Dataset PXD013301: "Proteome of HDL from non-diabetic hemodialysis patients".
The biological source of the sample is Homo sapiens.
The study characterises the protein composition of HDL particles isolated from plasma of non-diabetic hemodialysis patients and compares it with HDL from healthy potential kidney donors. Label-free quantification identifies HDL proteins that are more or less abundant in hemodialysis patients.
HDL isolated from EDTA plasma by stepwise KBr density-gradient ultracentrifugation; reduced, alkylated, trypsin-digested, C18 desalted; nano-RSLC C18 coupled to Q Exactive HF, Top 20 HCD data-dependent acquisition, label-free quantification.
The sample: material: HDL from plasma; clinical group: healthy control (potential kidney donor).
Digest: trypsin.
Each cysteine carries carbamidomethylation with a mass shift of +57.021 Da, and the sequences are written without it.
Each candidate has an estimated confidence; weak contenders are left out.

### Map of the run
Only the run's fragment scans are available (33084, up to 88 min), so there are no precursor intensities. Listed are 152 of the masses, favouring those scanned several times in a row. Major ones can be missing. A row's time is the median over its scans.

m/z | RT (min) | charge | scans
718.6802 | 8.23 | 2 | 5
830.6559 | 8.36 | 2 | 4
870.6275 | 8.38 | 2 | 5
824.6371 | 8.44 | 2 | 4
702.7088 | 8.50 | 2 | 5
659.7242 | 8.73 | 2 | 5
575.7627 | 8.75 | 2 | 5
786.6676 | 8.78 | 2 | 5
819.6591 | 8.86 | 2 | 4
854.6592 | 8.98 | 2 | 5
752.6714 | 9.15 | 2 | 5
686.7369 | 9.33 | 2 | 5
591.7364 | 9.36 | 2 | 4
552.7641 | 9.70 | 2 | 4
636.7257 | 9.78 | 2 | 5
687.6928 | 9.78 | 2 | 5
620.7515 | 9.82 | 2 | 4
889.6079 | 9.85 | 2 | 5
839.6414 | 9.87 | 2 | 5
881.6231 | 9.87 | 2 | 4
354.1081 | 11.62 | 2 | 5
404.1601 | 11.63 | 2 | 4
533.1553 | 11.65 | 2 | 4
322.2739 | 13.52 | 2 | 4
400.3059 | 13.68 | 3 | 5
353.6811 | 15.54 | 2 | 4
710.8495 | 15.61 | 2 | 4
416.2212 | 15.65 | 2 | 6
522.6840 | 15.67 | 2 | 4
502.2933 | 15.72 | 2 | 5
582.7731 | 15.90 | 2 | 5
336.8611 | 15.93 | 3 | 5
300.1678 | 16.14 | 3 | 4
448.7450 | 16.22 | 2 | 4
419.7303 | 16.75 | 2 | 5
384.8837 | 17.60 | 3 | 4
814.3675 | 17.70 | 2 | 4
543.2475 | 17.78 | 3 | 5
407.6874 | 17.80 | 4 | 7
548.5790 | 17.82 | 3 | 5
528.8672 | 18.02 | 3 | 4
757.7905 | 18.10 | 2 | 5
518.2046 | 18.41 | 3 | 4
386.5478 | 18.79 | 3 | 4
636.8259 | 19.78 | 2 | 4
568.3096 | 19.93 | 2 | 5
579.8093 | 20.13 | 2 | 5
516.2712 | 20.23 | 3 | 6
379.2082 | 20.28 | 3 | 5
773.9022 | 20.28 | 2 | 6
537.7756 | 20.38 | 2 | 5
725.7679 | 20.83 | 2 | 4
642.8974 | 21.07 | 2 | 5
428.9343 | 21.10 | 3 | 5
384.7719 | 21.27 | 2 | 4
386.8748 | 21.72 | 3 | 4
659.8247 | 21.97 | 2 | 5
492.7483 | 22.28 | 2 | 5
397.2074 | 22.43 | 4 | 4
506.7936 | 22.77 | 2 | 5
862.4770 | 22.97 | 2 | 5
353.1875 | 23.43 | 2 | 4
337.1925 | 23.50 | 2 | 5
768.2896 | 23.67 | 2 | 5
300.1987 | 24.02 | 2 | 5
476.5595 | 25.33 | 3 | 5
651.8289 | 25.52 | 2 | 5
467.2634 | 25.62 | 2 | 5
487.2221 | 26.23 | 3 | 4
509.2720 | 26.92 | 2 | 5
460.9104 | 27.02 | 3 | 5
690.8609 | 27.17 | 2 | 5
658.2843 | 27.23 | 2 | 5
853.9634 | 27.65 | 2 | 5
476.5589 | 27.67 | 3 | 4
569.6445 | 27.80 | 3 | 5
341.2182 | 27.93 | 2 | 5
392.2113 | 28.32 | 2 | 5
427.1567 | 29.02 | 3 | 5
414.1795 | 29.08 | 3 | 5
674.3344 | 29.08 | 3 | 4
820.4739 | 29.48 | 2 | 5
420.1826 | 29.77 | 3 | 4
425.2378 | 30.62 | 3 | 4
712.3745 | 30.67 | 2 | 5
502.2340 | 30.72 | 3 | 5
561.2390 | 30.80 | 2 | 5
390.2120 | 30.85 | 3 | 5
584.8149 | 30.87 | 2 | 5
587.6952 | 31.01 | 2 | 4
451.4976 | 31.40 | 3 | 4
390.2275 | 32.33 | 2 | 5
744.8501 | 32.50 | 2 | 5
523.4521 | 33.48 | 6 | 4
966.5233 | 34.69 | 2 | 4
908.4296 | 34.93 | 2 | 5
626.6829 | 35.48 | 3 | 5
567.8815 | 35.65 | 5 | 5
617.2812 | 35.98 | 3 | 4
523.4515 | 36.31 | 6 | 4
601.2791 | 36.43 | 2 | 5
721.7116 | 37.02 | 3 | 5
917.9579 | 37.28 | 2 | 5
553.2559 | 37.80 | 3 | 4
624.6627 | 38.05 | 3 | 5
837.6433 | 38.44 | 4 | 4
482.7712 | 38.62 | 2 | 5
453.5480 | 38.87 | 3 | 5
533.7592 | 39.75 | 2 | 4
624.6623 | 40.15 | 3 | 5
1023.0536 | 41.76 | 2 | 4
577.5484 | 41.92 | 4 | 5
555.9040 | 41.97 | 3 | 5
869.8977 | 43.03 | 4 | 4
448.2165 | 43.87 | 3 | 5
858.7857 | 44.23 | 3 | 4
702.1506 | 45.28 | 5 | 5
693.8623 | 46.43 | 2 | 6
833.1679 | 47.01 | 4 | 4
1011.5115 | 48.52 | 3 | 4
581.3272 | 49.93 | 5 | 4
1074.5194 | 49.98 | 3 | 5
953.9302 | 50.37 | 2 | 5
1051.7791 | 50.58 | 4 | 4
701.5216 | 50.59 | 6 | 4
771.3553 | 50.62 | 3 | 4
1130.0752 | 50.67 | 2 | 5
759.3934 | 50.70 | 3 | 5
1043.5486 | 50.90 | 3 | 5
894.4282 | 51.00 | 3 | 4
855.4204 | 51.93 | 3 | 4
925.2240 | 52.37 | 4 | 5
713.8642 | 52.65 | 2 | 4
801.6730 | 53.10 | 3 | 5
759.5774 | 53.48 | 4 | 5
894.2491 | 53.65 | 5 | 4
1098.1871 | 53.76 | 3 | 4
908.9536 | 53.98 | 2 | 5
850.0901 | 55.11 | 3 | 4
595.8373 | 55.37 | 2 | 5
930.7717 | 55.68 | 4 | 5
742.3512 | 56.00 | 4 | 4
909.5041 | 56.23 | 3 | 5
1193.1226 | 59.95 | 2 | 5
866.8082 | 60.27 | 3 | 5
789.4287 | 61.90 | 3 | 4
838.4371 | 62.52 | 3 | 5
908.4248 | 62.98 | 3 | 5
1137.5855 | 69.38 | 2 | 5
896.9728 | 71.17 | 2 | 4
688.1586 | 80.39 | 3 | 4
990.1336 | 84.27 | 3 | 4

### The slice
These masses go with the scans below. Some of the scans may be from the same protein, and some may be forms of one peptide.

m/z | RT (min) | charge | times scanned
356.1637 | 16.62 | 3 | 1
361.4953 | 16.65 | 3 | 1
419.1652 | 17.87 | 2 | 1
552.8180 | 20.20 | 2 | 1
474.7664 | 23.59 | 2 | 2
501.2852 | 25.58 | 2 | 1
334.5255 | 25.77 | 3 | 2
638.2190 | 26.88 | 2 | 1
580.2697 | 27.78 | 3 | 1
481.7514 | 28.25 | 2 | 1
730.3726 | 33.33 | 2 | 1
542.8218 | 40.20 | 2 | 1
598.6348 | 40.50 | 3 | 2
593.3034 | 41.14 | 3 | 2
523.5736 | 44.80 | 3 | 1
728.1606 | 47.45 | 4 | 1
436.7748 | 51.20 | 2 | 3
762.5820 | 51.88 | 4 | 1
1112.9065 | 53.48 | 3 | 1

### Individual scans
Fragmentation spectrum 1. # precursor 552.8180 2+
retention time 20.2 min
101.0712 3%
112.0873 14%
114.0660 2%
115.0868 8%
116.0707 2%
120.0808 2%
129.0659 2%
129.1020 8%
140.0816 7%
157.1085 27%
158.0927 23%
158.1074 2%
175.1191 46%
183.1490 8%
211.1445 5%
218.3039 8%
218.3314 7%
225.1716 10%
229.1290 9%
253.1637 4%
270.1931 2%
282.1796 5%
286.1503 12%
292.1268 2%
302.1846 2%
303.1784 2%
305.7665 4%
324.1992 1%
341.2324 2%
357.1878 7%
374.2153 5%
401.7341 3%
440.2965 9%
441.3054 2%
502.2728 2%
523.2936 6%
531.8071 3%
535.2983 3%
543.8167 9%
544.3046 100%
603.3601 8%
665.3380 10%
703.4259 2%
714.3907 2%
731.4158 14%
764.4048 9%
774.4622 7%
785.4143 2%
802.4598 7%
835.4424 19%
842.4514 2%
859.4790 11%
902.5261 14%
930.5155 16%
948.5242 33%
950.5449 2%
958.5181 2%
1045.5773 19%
Leading candidate: RLAVYQAGAR - high, 99%
Source protein: Apolipoprotein E (APOE, P02649)
Fragment annotation: y1 = 175.1191, y3 = 303.1784, y4 = 374.2153, y5 = 502.2728, y6 = 665.3380, y7 = 764.4048, y8 = 835.4424, y9 = 948.5242, b2 = 270.1931, b3 = 341.2324, b4 = 440.2965, b5 = 603.3601, b5^2 = 302.1846, b6 = 731.4158, b7 = 802.4598, b7^2 = 401.7341, b8 = 859.4790, b9 = 930.5155, y1-18 = 157.1085, y1-17 = 158.0927, y2-17 = 229.1290, y3-17 = 286.1503, y4-17 = 357.1878, b2-17 = 253.1637, b3-17 = 324.1992, b6-17 = 714.3907, b8-17 = 842.4514, a6 = 703.4259, a7 = 774.4622, a9 = 902.5261, precursor-18^2 = 543.8167, precursor-17^2 = 544.3046, int AG = 129.0659, int YQ = 292.1268, imm(Q) = 101.0712, imm(R-17) = 112.0873

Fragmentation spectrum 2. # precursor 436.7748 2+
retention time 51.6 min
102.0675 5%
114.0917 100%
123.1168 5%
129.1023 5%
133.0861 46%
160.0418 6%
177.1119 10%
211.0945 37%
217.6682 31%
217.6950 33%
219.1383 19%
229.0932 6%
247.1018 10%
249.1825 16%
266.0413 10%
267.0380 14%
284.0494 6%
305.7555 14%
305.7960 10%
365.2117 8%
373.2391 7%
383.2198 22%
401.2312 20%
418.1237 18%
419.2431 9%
Leading candidate: none found

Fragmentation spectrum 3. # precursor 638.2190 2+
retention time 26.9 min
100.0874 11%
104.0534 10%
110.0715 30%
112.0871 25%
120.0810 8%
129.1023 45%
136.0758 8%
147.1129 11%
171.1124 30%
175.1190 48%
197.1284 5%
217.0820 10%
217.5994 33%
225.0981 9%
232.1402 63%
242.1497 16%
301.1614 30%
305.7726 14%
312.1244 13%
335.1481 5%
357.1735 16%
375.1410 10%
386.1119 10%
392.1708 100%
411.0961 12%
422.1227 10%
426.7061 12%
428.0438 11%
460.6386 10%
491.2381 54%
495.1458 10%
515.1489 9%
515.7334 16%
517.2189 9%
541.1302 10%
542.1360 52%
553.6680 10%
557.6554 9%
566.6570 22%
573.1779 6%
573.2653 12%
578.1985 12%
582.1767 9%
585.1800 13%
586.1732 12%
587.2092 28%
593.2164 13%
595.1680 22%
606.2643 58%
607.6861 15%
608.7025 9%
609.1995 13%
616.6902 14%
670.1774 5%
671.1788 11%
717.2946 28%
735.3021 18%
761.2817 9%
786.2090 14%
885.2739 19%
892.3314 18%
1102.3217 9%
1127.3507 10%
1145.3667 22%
Leading candidate: LGADMEDVCGR plus an iron(III) ion in place of three protons (+52.911 Da), site not determined - fairly high, 90%
Source protein: Apolipoprotein E (APOE, P02649)
Fragment annotation: y1 = 175.1190, y2 = 232.1402, y3 = 392.1708, y4 = 491.2381, y5 = 606.2643, y6 = 735.3021, b2 = 171.1124, b3 = 242.1497, b5 = 541.1302, b6 = 670.1774, y3-17 = 375.1410, y6-18 = 717.2946, int GAD(fe)M = 428.0438, imm(M) = 104.0534, imm(R-17) = 112.0871

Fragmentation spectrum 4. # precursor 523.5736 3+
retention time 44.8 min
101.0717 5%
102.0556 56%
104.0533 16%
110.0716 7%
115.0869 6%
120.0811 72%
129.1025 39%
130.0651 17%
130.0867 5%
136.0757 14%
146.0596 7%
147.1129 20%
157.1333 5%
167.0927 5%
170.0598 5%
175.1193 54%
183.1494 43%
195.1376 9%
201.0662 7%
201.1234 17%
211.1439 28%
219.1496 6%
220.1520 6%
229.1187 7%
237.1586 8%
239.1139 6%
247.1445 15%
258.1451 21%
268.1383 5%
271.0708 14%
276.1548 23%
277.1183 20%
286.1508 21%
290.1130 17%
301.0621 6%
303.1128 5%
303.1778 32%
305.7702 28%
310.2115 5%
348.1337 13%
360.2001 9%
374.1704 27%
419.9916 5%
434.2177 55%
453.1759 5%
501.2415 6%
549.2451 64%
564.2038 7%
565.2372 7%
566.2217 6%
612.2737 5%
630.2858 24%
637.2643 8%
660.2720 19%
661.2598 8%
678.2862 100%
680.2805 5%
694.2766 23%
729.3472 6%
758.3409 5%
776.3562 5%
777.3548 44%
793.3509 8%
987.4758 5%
Leading candidate: SW(ox)FEP(ox)LVEDMQR - medium, 75%; or none of these - very low, 25%
Source protein: Apolipoprotein E (APOE, P02649), if the peptide is right
Fragment annotation: y1 = 175.1193, y2 = 303.1778, y3 = 434.2177, y4 = 549.2451, y5 = 678.2862, y6 = 777.3548, b2 = 290.1130, b4 = 566.2217, y2-17 = 286.1508, y5-18 = 660.2720, b5-18 = 661.2598, int VE-28 = 201.1234, int VE = 229.1187, int FE = 277.1183, imm(Q) = 101.0717, imm(E) = 102.0556, imm(M) = 104.0533, imm(F) = 120.0811

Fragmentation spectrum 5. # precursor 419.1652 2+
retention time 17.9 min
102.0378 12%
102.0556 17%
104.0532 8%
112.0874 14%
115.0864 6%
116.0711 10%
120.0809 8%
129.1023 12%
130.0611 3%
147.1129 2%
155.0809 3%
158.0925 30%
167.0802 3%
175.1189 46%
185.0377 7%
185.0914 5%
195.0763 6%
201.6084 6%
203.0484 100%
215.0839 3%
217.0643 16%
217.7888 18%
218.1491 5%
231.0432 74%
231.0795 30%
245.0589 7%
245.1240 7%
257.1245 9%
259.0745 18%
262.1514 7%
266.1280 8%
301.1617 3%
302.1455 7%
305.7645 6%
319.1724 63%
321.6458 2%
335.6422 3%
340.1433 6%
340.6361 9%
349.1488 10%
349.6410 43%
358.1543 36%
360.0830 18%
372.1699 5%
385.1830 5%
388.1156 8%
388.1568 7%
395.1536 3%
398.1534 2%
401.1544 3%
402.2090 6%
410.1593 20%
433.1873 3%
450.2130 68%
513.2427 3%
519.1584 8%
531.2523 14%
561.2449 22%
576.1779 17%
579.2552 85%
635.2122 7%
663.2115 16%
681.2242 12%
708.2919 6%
Leading candidate: M(ox)E(-h2o)EMGSR - fairly high, 90%
Source protein: Apolipoprotein E (APOE, P02649)
Fragment annotation: y1 = 175.1189, y2 = 262.1514, y3 = 319.1724, y4 = 450.2130, y5 = 579.2552, b2 = 259.0745, b3 = 388.1156, b4 = 519.1584, b5 = 576.1779, b6 = 663.2115, y1-17 = 158.0925, y2-17 = 245.1240, y3-18 = 301.1617, y3-17 = 302.1455, y4-17 = 433.1873, y5-18 = 561.2449, b2-64 = 195.0763, a2 = 231.0795, a6 = 635.2122, precursor-18^2 = 410.1593, imm(E) = 102.0556, imm(M) = 104.0532, imm(R-17) = 112.0874

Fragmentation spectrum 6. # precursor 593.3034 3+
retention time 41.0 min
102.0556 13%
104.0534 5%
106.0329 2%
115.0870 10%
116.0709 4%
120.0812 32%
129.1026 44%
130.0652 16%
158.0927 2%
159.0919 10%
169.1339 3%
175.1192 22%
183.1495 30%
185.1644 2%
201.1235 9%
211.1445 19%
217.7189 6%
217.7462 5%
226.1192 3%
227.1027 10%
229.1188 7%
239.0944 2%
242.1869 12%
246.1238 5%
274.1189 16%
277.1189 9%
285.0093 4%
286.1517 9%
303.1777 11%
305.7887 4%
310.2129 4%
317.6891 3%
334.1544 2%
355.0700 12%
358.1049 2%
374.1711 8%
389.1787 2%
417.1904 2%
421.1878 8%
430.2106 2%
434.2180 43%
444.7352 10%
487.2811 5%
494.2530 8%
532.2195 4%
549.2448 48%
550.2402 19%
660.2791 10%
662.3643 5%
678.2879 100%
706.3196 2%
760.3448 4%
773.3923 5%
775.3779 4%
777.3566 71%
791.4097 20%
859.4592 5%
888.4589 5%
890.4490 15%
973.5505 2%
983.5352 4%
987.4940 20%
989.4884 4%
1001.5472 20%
Leading candidate: LKSWFEPLVEDMQR - high, 98%
Source protein: Apolipoprotein E (APOE, P02649)
Fragment annotation: y1 = 175.1192, y2 = 303.1777, y3 = 434.2180, y4 = 549.2448, y5 = 678.2879, y6 = 777.3566, y6^2 = 389.1787, y7 = 890.4490, y8 = 987.4940, y8^2 = 494.2530, b2 = 242.1869, b5 = 662.3643, b6 = 791.4097, b7 = 888.4589, b7^2 = 444.7352, b8 = 1001.5472, y1-17 = 158.0927, y2-17 = 286.1517, y3-17 = 417.1904, y4-17 = 532.2195, y5-18 = 660.2791, y12-17^2 = 760.3448, b6-18 = 773.3923, b8-18 = 983.5352, a8 = 973.5505, int PL-28 = 183.1495, int VE-28 = 201.1235, int PL = 211.1445, int EP = 227.1027, int VE = 229.1188, int SW-28 = 246.1238, int SW = 274.1189, int FE = 277.1189, int PLV = 310.2129, int WF = 334.1544, int FEP = 374.1711, int SWF = 421.1878, imm(E) = 102.0556, imm(M) = 104.0534, imm(F) = 120.0812, imm(W) = 159.0919

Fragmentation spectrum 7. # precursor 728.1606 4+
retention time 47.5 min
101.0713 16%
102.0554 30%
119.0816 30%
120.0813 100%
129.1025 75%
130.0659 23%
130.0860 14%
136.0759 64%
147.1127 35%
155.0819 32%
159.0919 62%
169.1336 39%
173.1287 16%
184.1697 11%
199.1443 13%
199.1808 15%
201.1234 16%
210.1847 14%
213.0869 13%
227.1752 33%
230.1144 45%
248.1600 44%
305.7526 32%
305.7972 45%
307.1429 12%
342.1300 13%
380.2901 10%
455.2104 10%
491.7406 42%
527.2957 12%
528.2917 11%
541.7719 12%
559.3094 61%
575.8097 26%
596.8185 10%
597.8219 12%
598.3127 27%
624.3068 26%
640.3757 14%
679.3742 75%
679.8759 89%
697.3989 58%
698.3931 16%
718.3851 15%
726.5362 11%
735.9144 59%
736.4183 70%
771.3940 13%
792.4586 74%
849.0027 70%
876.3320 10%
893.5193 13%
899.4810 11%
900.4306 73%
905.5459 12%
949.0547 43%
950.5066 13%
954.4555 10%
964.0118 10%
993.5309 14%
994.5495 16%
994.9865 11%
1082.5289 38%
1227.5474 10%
Leading candidate: STKEIPDEISILLLGVAHFKGQWVTK - high, 99%
Source protein: Pigment epithelium-derived factor (SERPINF1, P36955)
Fragment annotation: y1 = 147.1127, y2 = 248.1600, y6 = 718.3851, y12^2 = 679.3742, y13^2 = 735.9144, y14^2 = 792.4586, y15^2 = 849.0027, y16^2 = 905.5459, y17^2 = 949.0547, b3^2 = 159.0919, b5 = 559.3094, b7 = 771.3940, b8 = 900.4306, y1-18 = 129.1025, y1-17 = 130.0860, b10-18 = 1082.5289, b10-18^2 = 541.7719, b11-18^2 = 598.3127, int IS-28 = 173.1287, int IL-28 = 199.1808, int IS = 201.1234, int PD = 213.0869, int IL = 227.1752, int PDE = 342.1300, int EIPD = 455.2104, imm(Q) = 101.0713, imm(E) = 102.0554, imm(F) = 120.0813, y12^2 isotope = 679.8759, y13^2 isotope = 736.4183

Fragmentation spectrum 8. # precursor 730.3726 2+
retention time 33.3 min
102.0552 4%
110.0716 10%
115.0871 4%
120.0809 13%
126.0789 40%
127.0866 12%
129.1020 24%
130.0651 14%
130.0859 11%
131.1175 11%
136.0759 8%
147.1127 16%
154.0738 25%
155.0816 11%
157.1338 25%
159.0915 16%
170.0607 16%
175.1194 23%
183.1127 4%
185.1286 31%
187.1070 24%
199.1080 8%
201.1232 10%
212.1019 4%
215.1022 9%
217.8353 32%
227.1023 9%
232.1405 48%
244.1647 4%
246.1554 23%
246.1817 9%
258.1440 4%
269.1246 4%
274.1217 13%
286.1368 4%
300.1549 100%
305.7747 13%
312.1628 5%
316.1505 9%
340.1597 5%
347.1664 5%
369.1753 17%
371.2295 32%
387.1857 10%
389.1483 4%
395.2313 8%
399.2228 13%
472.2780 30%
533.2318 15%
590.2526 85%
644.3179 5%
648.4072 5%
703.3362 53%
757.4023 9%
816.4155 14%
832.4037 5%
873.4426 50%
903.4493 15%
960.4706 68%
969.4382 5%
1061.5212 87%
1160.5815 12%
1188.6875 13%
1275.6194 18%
Leading candidate: IADVTSGLIGGEDGR - high, 99%
Source protein: Phosphatidylinositol-glycan-specific phospholipase D (GPLD1, P80108)
Fragment annotation: y1 = 175.1194, y2 = 232.1405, y3 = 347.1664, y5 = 533.2318, y6 = 590.2526, y7 = 703.3362, y8 = 816.4155, y9 = 873.4426, y10 = 960.4706, y11 = 1061.5212, y12 = 1160.5815, y13 = 1275.6194, b2 = 185.1286, b3 = 300.1549, b4 = 399.2228, b7 = 644.3179, b8 = 757.4023, a2 = 157.1338, a4 = 371.2295, int VT-18 = 183.1127, int DV-28 = 187.1070, int VT = 201.1232, int DV = 215.1022, int SGL = 258.1440, int ADV = 286.1368, int DVT = 316.1505, int ADVT = 387.1857, imm(E) = 102.0552

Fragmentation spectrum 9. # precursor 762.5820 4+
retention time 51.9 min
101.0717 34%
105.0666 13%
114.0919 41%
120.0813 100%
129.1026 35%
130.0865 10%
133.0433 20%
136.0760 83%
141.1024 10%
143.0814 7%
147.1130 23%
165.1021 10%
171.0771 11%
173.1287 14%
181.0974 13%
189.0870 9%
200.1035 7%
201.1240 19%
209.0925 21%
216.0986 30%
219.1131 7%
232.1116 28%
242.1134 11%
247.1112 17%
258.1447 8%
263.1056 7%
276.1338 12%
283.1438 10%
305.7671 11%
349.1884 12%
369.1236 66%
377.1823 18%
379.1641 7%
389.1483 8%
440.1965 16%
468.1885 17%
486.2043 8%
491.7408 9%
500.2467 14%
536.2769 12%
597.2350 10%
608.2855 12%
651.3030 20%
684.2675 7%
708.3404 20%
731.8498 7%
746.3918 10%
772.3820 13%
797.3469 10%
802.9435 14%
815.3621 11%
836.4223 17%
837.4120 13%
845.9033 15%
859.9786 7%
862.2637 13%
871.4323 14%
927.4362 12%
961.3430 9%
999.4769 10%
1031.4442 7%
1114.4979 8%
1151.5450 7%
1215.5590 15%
Leading candidate: no peptide assigned

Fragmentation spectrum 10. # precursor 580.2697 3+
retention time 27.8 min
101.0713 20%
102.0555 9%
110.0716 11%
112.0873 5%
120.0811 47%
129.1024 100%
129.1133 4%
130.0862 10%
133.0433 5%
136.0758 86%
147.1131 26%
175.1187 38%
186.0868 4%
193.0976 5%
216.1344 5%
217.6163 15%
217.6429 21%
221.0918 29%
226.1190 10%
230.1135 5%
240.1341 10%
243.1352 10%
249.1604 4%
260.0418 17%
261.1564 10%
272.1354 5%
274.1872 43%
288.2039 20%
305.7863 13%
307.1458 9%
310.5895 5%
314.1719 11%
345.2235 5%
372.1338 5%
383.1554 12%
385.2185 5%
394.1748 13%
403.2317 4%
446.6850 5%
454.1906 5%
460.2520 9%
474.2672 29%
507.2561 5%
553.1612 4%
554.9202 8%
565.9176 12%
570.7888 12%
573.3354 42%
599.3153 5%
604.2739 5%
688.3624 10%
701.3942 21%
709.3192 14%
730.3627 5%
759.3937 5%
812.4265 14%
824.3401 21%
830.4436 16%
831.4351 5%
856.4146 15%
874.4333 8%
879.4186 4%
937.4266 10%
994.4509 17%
Leading candidate: DRLDEVKEQVAEVR, carrying an iron(III) ion in place of three protons (+52.911 Da) at an undetermined site - fairly high, 90%
Source protein: Apolipoprotein E (APOE, P02649)
Fragment annotation: y1 = 175.1187, y2 = 274.1872, y3 = 403.2317, y4 = 474.2672, y5 = 573.3354, y6 = 701.3942, y7 = 830.4436, b2 = 272.1354, b3 = 385.2185, b4 = 553.1612, y7-18 = 812.4265, imm(Q) = 101.0713, imm(E) = 102.0555, imm(R-17) = 112.0873, imm(R) = 129.1133

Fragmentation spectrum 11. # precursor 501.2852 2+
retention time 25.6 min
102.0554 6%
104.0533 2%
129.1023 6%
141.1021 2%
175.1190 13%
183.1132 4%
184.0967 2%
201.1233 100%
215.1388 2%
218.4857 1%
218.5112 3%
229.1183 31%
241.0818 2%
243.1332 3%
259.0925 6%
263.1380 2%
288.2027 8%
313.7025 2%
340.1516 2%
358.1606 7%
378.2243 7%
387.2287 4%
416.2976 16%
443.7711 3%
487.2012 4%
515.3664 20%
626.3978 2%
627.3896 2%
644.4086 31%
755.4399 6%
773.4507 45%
Leading candidate: EVEDLKLR - high, 98%
Source protein: Tax1-binding protein 1 (TAX1BP1, Q86VP1)
Fragment annotation: y1 = 175.1190, y2 = 288.2027, y3 = 416.2976, y5 = 644.4086, y6 = 773.4507, y6^2 = 387.2287, b2 = 229.1183, b3 = 358.1606, y5-18 = 626.3978, y5-18^2 = 313.7025, y6-18 = 755.4399, y6-18^2 = 378.2243, b3-18 = 340.1516, a1 = 102.0554, a2 = 201.1233

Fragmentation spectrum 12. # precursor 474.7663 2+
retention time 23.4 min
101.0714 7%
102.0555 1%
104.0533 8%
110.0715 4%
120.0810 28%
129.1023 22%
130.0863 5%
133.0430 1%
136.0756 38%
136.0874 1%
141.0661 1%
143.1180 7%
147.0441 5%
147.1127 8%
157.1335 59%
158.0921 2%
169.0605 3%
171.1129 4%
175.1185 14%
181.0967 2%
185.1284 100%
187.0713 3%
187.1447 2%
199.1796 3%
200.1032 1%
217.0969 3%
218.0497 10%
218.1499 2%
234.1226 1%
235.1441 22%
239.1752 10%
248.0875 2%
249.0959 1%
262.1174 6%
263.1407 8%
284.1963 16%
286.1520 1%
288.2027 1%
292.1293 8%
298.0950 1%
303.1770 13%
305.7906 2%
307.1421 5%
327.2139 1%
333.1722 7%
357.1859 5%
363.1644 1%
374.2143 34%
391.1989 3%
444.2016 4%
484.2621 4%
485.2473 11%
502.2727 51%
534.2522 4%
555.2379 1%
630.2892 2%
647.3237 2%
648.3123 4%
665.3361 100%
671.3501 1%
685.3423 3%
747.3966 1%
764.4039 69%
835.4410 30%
Relative to scan 1, the neutral mass is about 156.10 Da lighter. Shared peaks include that scan's y1, y3, y4, y5, y6, y7 and y8. Shifted by that mass: scan 1's b3 to 185.1284 (b2 here), b4 to 284.1963 (b3 here).
Leading candidate: LAVYQAGAR - high, 99%
Source protein: Apolipoprotein E (APOE, P02649)
Fragment annotation: y1 = 175.1185, y3 = 303.1770, y4 = 374.2143, y5 = 502.2727, y6 = 665.3361, y6^2 = 333.1722, y7 = 764.4039, y8 = 835.4410, b2 = 185.1284, b3 = 284.1963, y1-17 = 158.0921, y3-17 = 286.1520, y4-17 = 357.1859, y5-17 = 485.2473, y6-17 = 648.3123, a2 = 157.1335, int AV-28 = 143.1180, int AV = 171.1129, int QA = 200.1032, int VY-28 = 235.1441, int VY = 263.1407, int YQ = 292.1293, int YQA = 363.1644, int VYQ = 391.1989, imm(Q) = 101.0714, imm(Y) = 136.0756

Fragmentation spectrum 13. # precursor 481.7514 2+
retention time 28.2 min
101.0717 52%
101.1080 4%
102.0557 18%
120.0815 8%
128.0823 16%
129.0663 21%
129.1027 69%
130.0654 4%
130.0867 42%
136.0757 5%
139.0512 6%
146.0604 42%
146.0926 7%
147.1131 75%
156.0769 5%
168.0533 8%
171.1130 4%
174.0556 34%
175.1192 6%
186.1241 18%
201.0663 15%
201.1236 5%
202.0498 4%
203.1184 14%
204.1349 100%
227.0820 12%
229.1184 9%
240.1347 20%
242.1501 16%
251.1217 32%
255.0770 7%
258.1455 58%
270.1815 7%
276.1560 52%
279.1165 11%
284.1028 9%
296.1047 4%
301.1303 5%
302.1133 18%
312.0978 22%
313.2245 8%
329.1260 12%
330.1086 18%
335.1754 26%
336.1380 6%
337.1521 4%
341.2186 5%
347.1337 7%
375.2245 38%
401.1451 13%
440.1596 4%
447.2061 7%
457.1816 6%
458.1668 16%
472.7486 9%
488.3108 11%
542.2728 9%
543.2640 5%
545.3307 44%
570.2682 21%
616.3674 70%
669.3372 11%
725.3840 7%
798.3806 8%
Leading candidate: QW(diox)AGLVEK - fairly high, 90%
Source protein: Apolipoprotein E (APOE, P02649)
Fragment annotation: y1 = 147.1131, y2 = 276.1560, y3 = 375.2245, y4 = 488.3108, y5 = 545.3307, y6 = 616.3674, b2 = 347.1337, y1-18 = 129.1027, y1-17 = 130.0867, y2-18 = 258.1455, b2-18 = 329.1260, b2-17 = 330.1086, b3-17 = 401.1451, b4-18 = 457.1816, b4-17 = 458.1668, b5-18 = 570.2682, b6-18 = 669.3372, b7-18 = 798.3806, a1 = 101.0717, precursor-18^2 = 472.7486, int AG = 129.0663, int GL = 171.1130, int VE-28 = 201.1236, int VE = 229.1184, int AGL = 242.1501, int GLV = 270.1815, int AGLV = 341.2186, imm(K) = 101.1080, imm(E) = 102.0557

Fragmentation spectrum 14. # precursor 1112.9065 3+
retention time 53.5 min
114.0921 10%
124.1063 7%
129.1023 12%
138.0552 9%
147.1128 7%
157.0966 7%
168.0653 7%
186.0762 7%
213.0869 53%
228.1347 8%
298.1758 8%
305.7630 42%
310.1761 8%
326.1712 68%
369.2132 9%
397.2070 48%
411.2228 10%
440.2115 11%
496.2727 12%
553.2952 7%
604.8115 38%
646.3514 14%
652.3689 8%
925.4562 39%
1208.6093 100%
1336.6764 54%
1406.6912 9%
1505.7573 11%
Leading candidate: FGSALAVLDFNVDGVPDLAVGAPSVGSEQLTYK - fairly high, 90%
Source protein: Phosphatidylinositol-glycan-specific phospholipase D (GPLD1, P80108)
Fragment annotation: y1 = 147.1128, y2 = 310.1761, y3 = 411.2228, y5 = 652.3689, y8 = 925.4562, y11 = 1208.6093, y11^2 = 604.8115, y13 = 1336.6764, b7 = 646.3514, b14 = 1406.6912, b15 = 1505.7573, y1-18 = 129.1023, int GV = 157.0966, int PD = 213.0869, int AVG = 228.1347, int PDL = 326.1712, int PDLA = 397.2070, int PDLAV = 496.2727, int PDLAVG = 553.2952

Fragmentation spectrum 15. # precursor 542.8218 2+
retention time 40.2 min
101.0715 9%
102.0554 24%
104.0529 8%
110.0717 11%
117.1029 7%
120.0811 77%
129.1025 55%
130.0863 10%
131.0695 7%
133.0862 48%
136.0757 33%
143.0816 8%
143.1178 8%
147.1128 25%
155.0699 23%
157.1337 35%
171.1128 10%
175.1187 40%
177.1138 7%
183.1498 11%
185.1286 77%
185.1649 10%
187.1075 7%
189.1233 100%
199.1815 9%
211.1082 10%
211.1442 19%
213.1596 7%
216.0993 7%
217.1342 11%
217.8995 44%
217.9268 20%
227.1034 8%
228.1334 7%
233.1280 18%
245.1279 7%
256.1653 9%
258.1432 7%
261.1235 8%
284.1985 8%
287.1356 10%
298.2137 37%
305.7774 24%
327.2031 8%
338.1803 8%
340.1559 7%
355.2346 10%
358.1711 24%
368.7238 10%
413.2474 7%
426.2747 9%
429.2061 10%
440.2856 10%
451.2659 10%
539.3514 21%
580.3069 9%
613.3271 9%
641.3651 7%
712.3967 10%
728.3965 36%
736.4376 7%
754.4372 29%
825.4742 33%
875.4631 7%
Leading candidate: ALAAVLEELR - low, 55%; or none of these - low, 45%
Source protein: Pentraxin-related protein PTX3 (PTX3, P26022), if the peptide is right
Fragment annotation: y1 = 175.1187, b2 = 185.1286, b3 = 256.1653, b4 = 327.2031, b5 = 426.2747, b6 = 539.3514, y5-18 = 641.3651, a2 = 157.1337, imm(E) = 102.0554

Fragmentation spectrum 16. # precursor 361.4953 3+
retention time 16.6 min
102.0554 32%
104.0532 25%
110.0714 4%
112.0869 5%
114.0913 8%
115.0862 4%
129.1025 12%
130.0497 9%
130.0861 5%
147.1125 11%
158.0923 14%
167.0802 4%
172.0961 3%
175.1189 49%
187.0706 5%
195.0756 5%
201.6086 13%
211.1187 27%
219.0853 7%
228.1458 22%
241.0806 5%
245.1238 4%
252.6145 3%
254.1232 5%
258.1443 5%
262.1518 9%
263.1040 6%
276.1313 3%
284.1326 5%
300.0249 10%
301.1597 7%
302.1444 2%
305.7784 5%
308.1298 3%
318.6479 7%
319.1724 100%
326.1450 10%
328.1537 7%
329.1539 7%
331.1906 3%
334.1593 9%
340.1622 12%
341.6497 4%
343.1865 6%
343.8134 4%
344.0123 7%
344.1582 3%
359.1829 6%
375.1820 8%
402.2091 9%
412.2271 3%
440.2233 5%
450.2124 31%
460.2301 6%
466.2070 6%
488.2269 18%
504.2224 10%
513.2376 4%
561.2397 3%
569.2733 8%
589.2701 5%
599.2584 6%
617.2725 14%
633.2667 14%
Compared with scan 5, the neutral mass is about 245.15 Da heavier. Recurring here: that scan's y1, y2, y3 and y4. Moved by the same mass: scan 5's b2 to 504.2224 (b4 here), b3 to 633.2667 (b5 here).
Leading candidate: ARM(ox)EEMGSR - fairly high, 95%
Source protein: Apolipoprotein E (APOE, P02649)
Fragment annotation: y1 = 175.1189, y2 = 262.1518, y3 = 319.1724, y4 = 450.2124, b2 = 228.1458, b3 = 375.1820, b4 = 504.2224, b4^2 = 252.6145, b5 = 633.2667, y1-17 = 158.0923, y2-17 = 245.1238, y3-18 = 301.1597, y3-17 = 302.1444, y5-18 = 561.2397, b2-17 = 211.1187, b4-64 = 440.2233, b5-18^2 = 308.1298, precursor-64^3 = 340.1622, imm(E) = 102.0554, imm(M) = 104.0532, imm(R-17) = 112.0869

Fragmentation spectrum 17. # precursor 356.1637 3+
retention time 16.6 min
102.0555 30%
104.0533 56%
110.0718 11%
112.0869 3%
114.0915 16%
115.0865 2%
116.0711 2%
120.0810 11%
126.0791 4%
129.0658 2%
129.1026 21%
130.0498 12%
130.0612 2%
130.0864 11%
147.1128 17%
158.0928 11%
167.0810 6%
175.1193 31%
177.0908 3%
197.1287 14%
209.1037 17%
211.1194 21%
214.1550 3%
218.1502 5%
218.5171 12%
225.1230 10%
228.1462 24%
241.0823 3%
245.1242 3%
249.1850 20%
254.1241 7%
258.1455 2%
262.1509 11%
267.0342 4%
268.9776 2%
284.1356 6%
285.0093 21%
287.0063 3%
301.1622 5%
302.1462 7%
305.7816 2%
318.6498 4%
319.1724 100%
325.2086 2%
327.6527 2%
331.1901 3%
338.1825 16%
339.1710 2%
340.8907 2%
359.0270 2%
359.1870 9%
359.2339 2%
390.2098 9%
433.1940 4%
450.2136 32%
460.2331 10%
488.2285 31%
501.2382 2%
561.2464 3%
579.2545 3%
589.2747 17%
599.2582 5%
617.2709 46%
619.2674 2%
Compared with scan 16, this peptide measures about 15.99 Da lighter. The peaks in common include scan 16's b2, y1, y2, y3 and y4. Shifted by that mass: that scan's b3 to 359.1870, b4 to 488.2285, b5 to 617.2709.
Leading candidate: ARMEEMGSR - high, 99%
Source protein: Apolipoprotein E (APOE, P02649)
Fragment annotation: y1 = 175.1193, y2 = 262.1509, y3 = 319.1724, y4 = 450.2136, y5 = 579.2545, b2 = 228.1462, b3 = 359.1870, b4 = 488.2285, b5 = 617.2709, y1-17 = 158.0928, y2-17 = 245.1242, y3-18 = 301.1622, y3-17 = 302.1462, y5-18 = 561.2464, b2-17 = 211.1194, b5-18 = 599.2582, a3 = 331.1901, a4 = 460.2331, a5 = 589.2747, imm(E) = 102.0555, imm(M) = 104.0533, imm(R-17) = 112.0869

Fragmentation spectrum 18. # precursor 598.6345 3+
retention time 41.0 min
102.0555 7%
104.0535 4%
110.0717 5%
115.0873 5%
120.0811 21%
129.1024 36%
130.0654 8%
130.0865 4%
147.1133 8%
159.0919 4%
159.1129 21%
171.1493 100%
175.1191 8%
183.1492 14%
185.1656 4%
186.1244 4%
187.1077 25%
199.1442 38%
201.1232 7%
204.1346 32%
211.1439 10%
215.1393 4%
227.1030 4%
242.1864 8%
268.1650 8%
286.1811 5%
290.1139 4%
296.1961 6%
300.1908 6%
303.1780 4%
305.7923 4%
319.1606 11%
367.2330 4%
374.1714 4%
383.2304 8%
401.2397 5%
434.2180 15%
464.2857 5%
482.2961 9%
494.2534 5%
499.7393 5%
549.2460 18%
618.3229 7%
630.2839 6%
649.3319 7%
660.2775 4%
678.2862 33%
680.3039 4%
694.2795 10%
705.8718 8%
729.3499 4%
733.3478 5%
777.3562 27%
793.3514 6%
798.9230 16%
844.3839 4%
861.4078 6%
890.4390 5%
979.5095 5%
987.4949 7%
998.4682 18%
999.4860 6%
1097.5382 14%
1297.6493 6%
Relative to scan 6, the neutral mass is about 15.99 Da heavier. Recurring here: that scan's y2, y3, y4, y5, y6, y7, y8 and y8^2.
Leading candidate: LKSW(ox)FEPLVEDMQR - high, 99%
Source protein: Apolipoprotein E (APOE, P02649)
Fragment annotation: y1 = 175.1191, y2 = 303.1780, y3 = 434.2180, y4 = 549.2460, y5 = 678.2862, y6 = 777.3562, y7 = 890.4390, y8 = 987.4949, y8^2 = 494.2534, y11^2 = 733.3478, b2 = 242.1864, y5-18 = 660.2775, int FEP = 374.1714, imm(E) = 102.0555, imm(M) = 104.0535, imm(F) = 120.0811, imm(W) = 159.0919

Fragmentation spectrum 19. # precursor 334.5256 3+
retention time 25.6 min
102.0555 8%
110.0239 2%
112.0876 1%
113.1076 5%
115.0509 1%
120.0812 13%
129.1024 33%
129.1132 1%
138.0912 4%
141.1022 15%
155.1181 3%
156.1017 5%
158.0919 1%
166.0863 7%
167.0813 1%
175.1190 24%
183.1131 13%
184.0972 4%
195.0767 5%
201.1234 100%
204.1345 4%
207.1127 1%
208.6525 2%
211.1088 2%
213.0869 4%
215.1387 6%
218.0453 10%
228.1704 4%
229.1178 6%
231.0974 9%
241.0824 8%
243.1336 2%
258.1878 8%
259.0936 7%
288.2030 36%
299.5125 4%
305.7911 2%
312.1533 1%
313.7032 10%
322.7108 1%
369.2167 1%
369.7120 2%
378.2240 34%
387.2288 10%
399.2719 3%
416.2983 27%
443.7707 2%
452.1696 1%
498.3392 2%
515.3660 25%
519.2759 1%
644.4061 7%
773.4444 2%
The same neutral mass as scan 11, in a different charge state and at about the same time. Shared peaks include that scan's b2, y1, y2, y3, y5, y6 and y6^2.
Leading candidate: EVEDLKLR - high, 98%
Source protein: Tax1-binding protein 1 (TAX1BP1, Q86VP1)
Fragment annotation: y1 = 175.1190, y2 = 288.2030, y3 = 416.2983, y3^2 = 208.6525, y5 = 644.4061, y5^2 = 322.7108, y6 = 773.4444, y6^2 = 387.2288, b2 = 229.1178, y1-17 = 158.0919, y3-17 = 399.2719, y5-18^2 = 313.7032, y6-18^2 = 378.2240, b2-18 = 211.1088, a1 = 102.0555, a2 = 201.1234, imm(R-17) = 112.0876, imm(R) = 129.1132

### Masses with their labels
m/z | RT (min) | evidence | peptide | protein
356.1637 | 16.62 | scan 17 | ARMEEMGSR | APOE
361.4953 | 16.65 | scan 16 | ARM(ox)EEMGSR | APOE
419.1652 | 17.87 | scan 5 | M(ox)E(-h2o)EMGSR | APOE
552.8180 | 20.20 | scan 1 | RLAVYQAGAR | APOE
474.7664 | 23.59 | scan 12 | LAVYQAGAR | APOE
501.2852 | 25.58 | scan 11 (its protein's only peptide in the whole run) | EVEDLKLR | TAX1BP1 (rests on one peptide)
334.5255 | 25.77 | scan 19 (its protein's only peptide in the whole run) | EVEDLKLR | TAX1BP1 (rests on one peptide)
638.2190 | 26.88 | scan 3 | LGADMEDVCGR with an iron(III) ion in place of three protons (+52.911 Da) (unlocalised) | APOE
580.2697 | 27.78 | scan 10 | DRLDEVKEQVAEVR with an iron(III) ion in place of three protons (+52.911 Da) (unlocalised) | APOE
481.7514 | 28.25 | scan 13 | QW(diox)AGLVEK | APOE
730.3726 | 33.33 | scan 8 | IADVTSGLIGGEDGR | GPLD1
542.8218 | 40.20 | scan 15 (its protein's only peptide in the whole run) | ALAAVLEELR (uncertain) | PTX3, if the peptide is right (rests on one peptide)
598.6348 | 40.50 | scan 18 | LKSW(ox)FEPLVEDMQR | APOE
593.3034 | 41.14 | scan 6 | LKSWFEPLVEDMQR | APOE
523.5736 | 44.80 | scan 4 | SW(ox)FEP(ox)LVEDMQR (uncertain) | APOE, if the peptide is right
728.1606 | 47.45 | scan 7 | STKEIPDEISILLLGVAHFKGQWVTK | SERPINF1
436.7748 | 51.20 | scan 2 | unassigned | -
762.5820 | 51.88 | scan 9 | unassigned | -
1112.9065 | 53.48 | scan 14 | FGSALAVLDFNVDGVPDLAVGAPSVGSEQLTYK | GPLD1

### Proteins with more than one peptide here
- Scans 1, 3, 5, 6, 10, 12, 13, 16, 17 and 18: 8 peptides of Apolipoprotein E (APOE, P02649). These scans cover residues 122-132, 176-185, 234-242, 245-258 and 279-300 of its 317 residues. Scan 4 may belong here too.
- Scans 8 and 14: 2 peptides of Phosphatidylinositol-glycan-specific phospholipase D (GPLD1, P80108). These scans cover residues 450-482 and 743-757 of its 840 residues.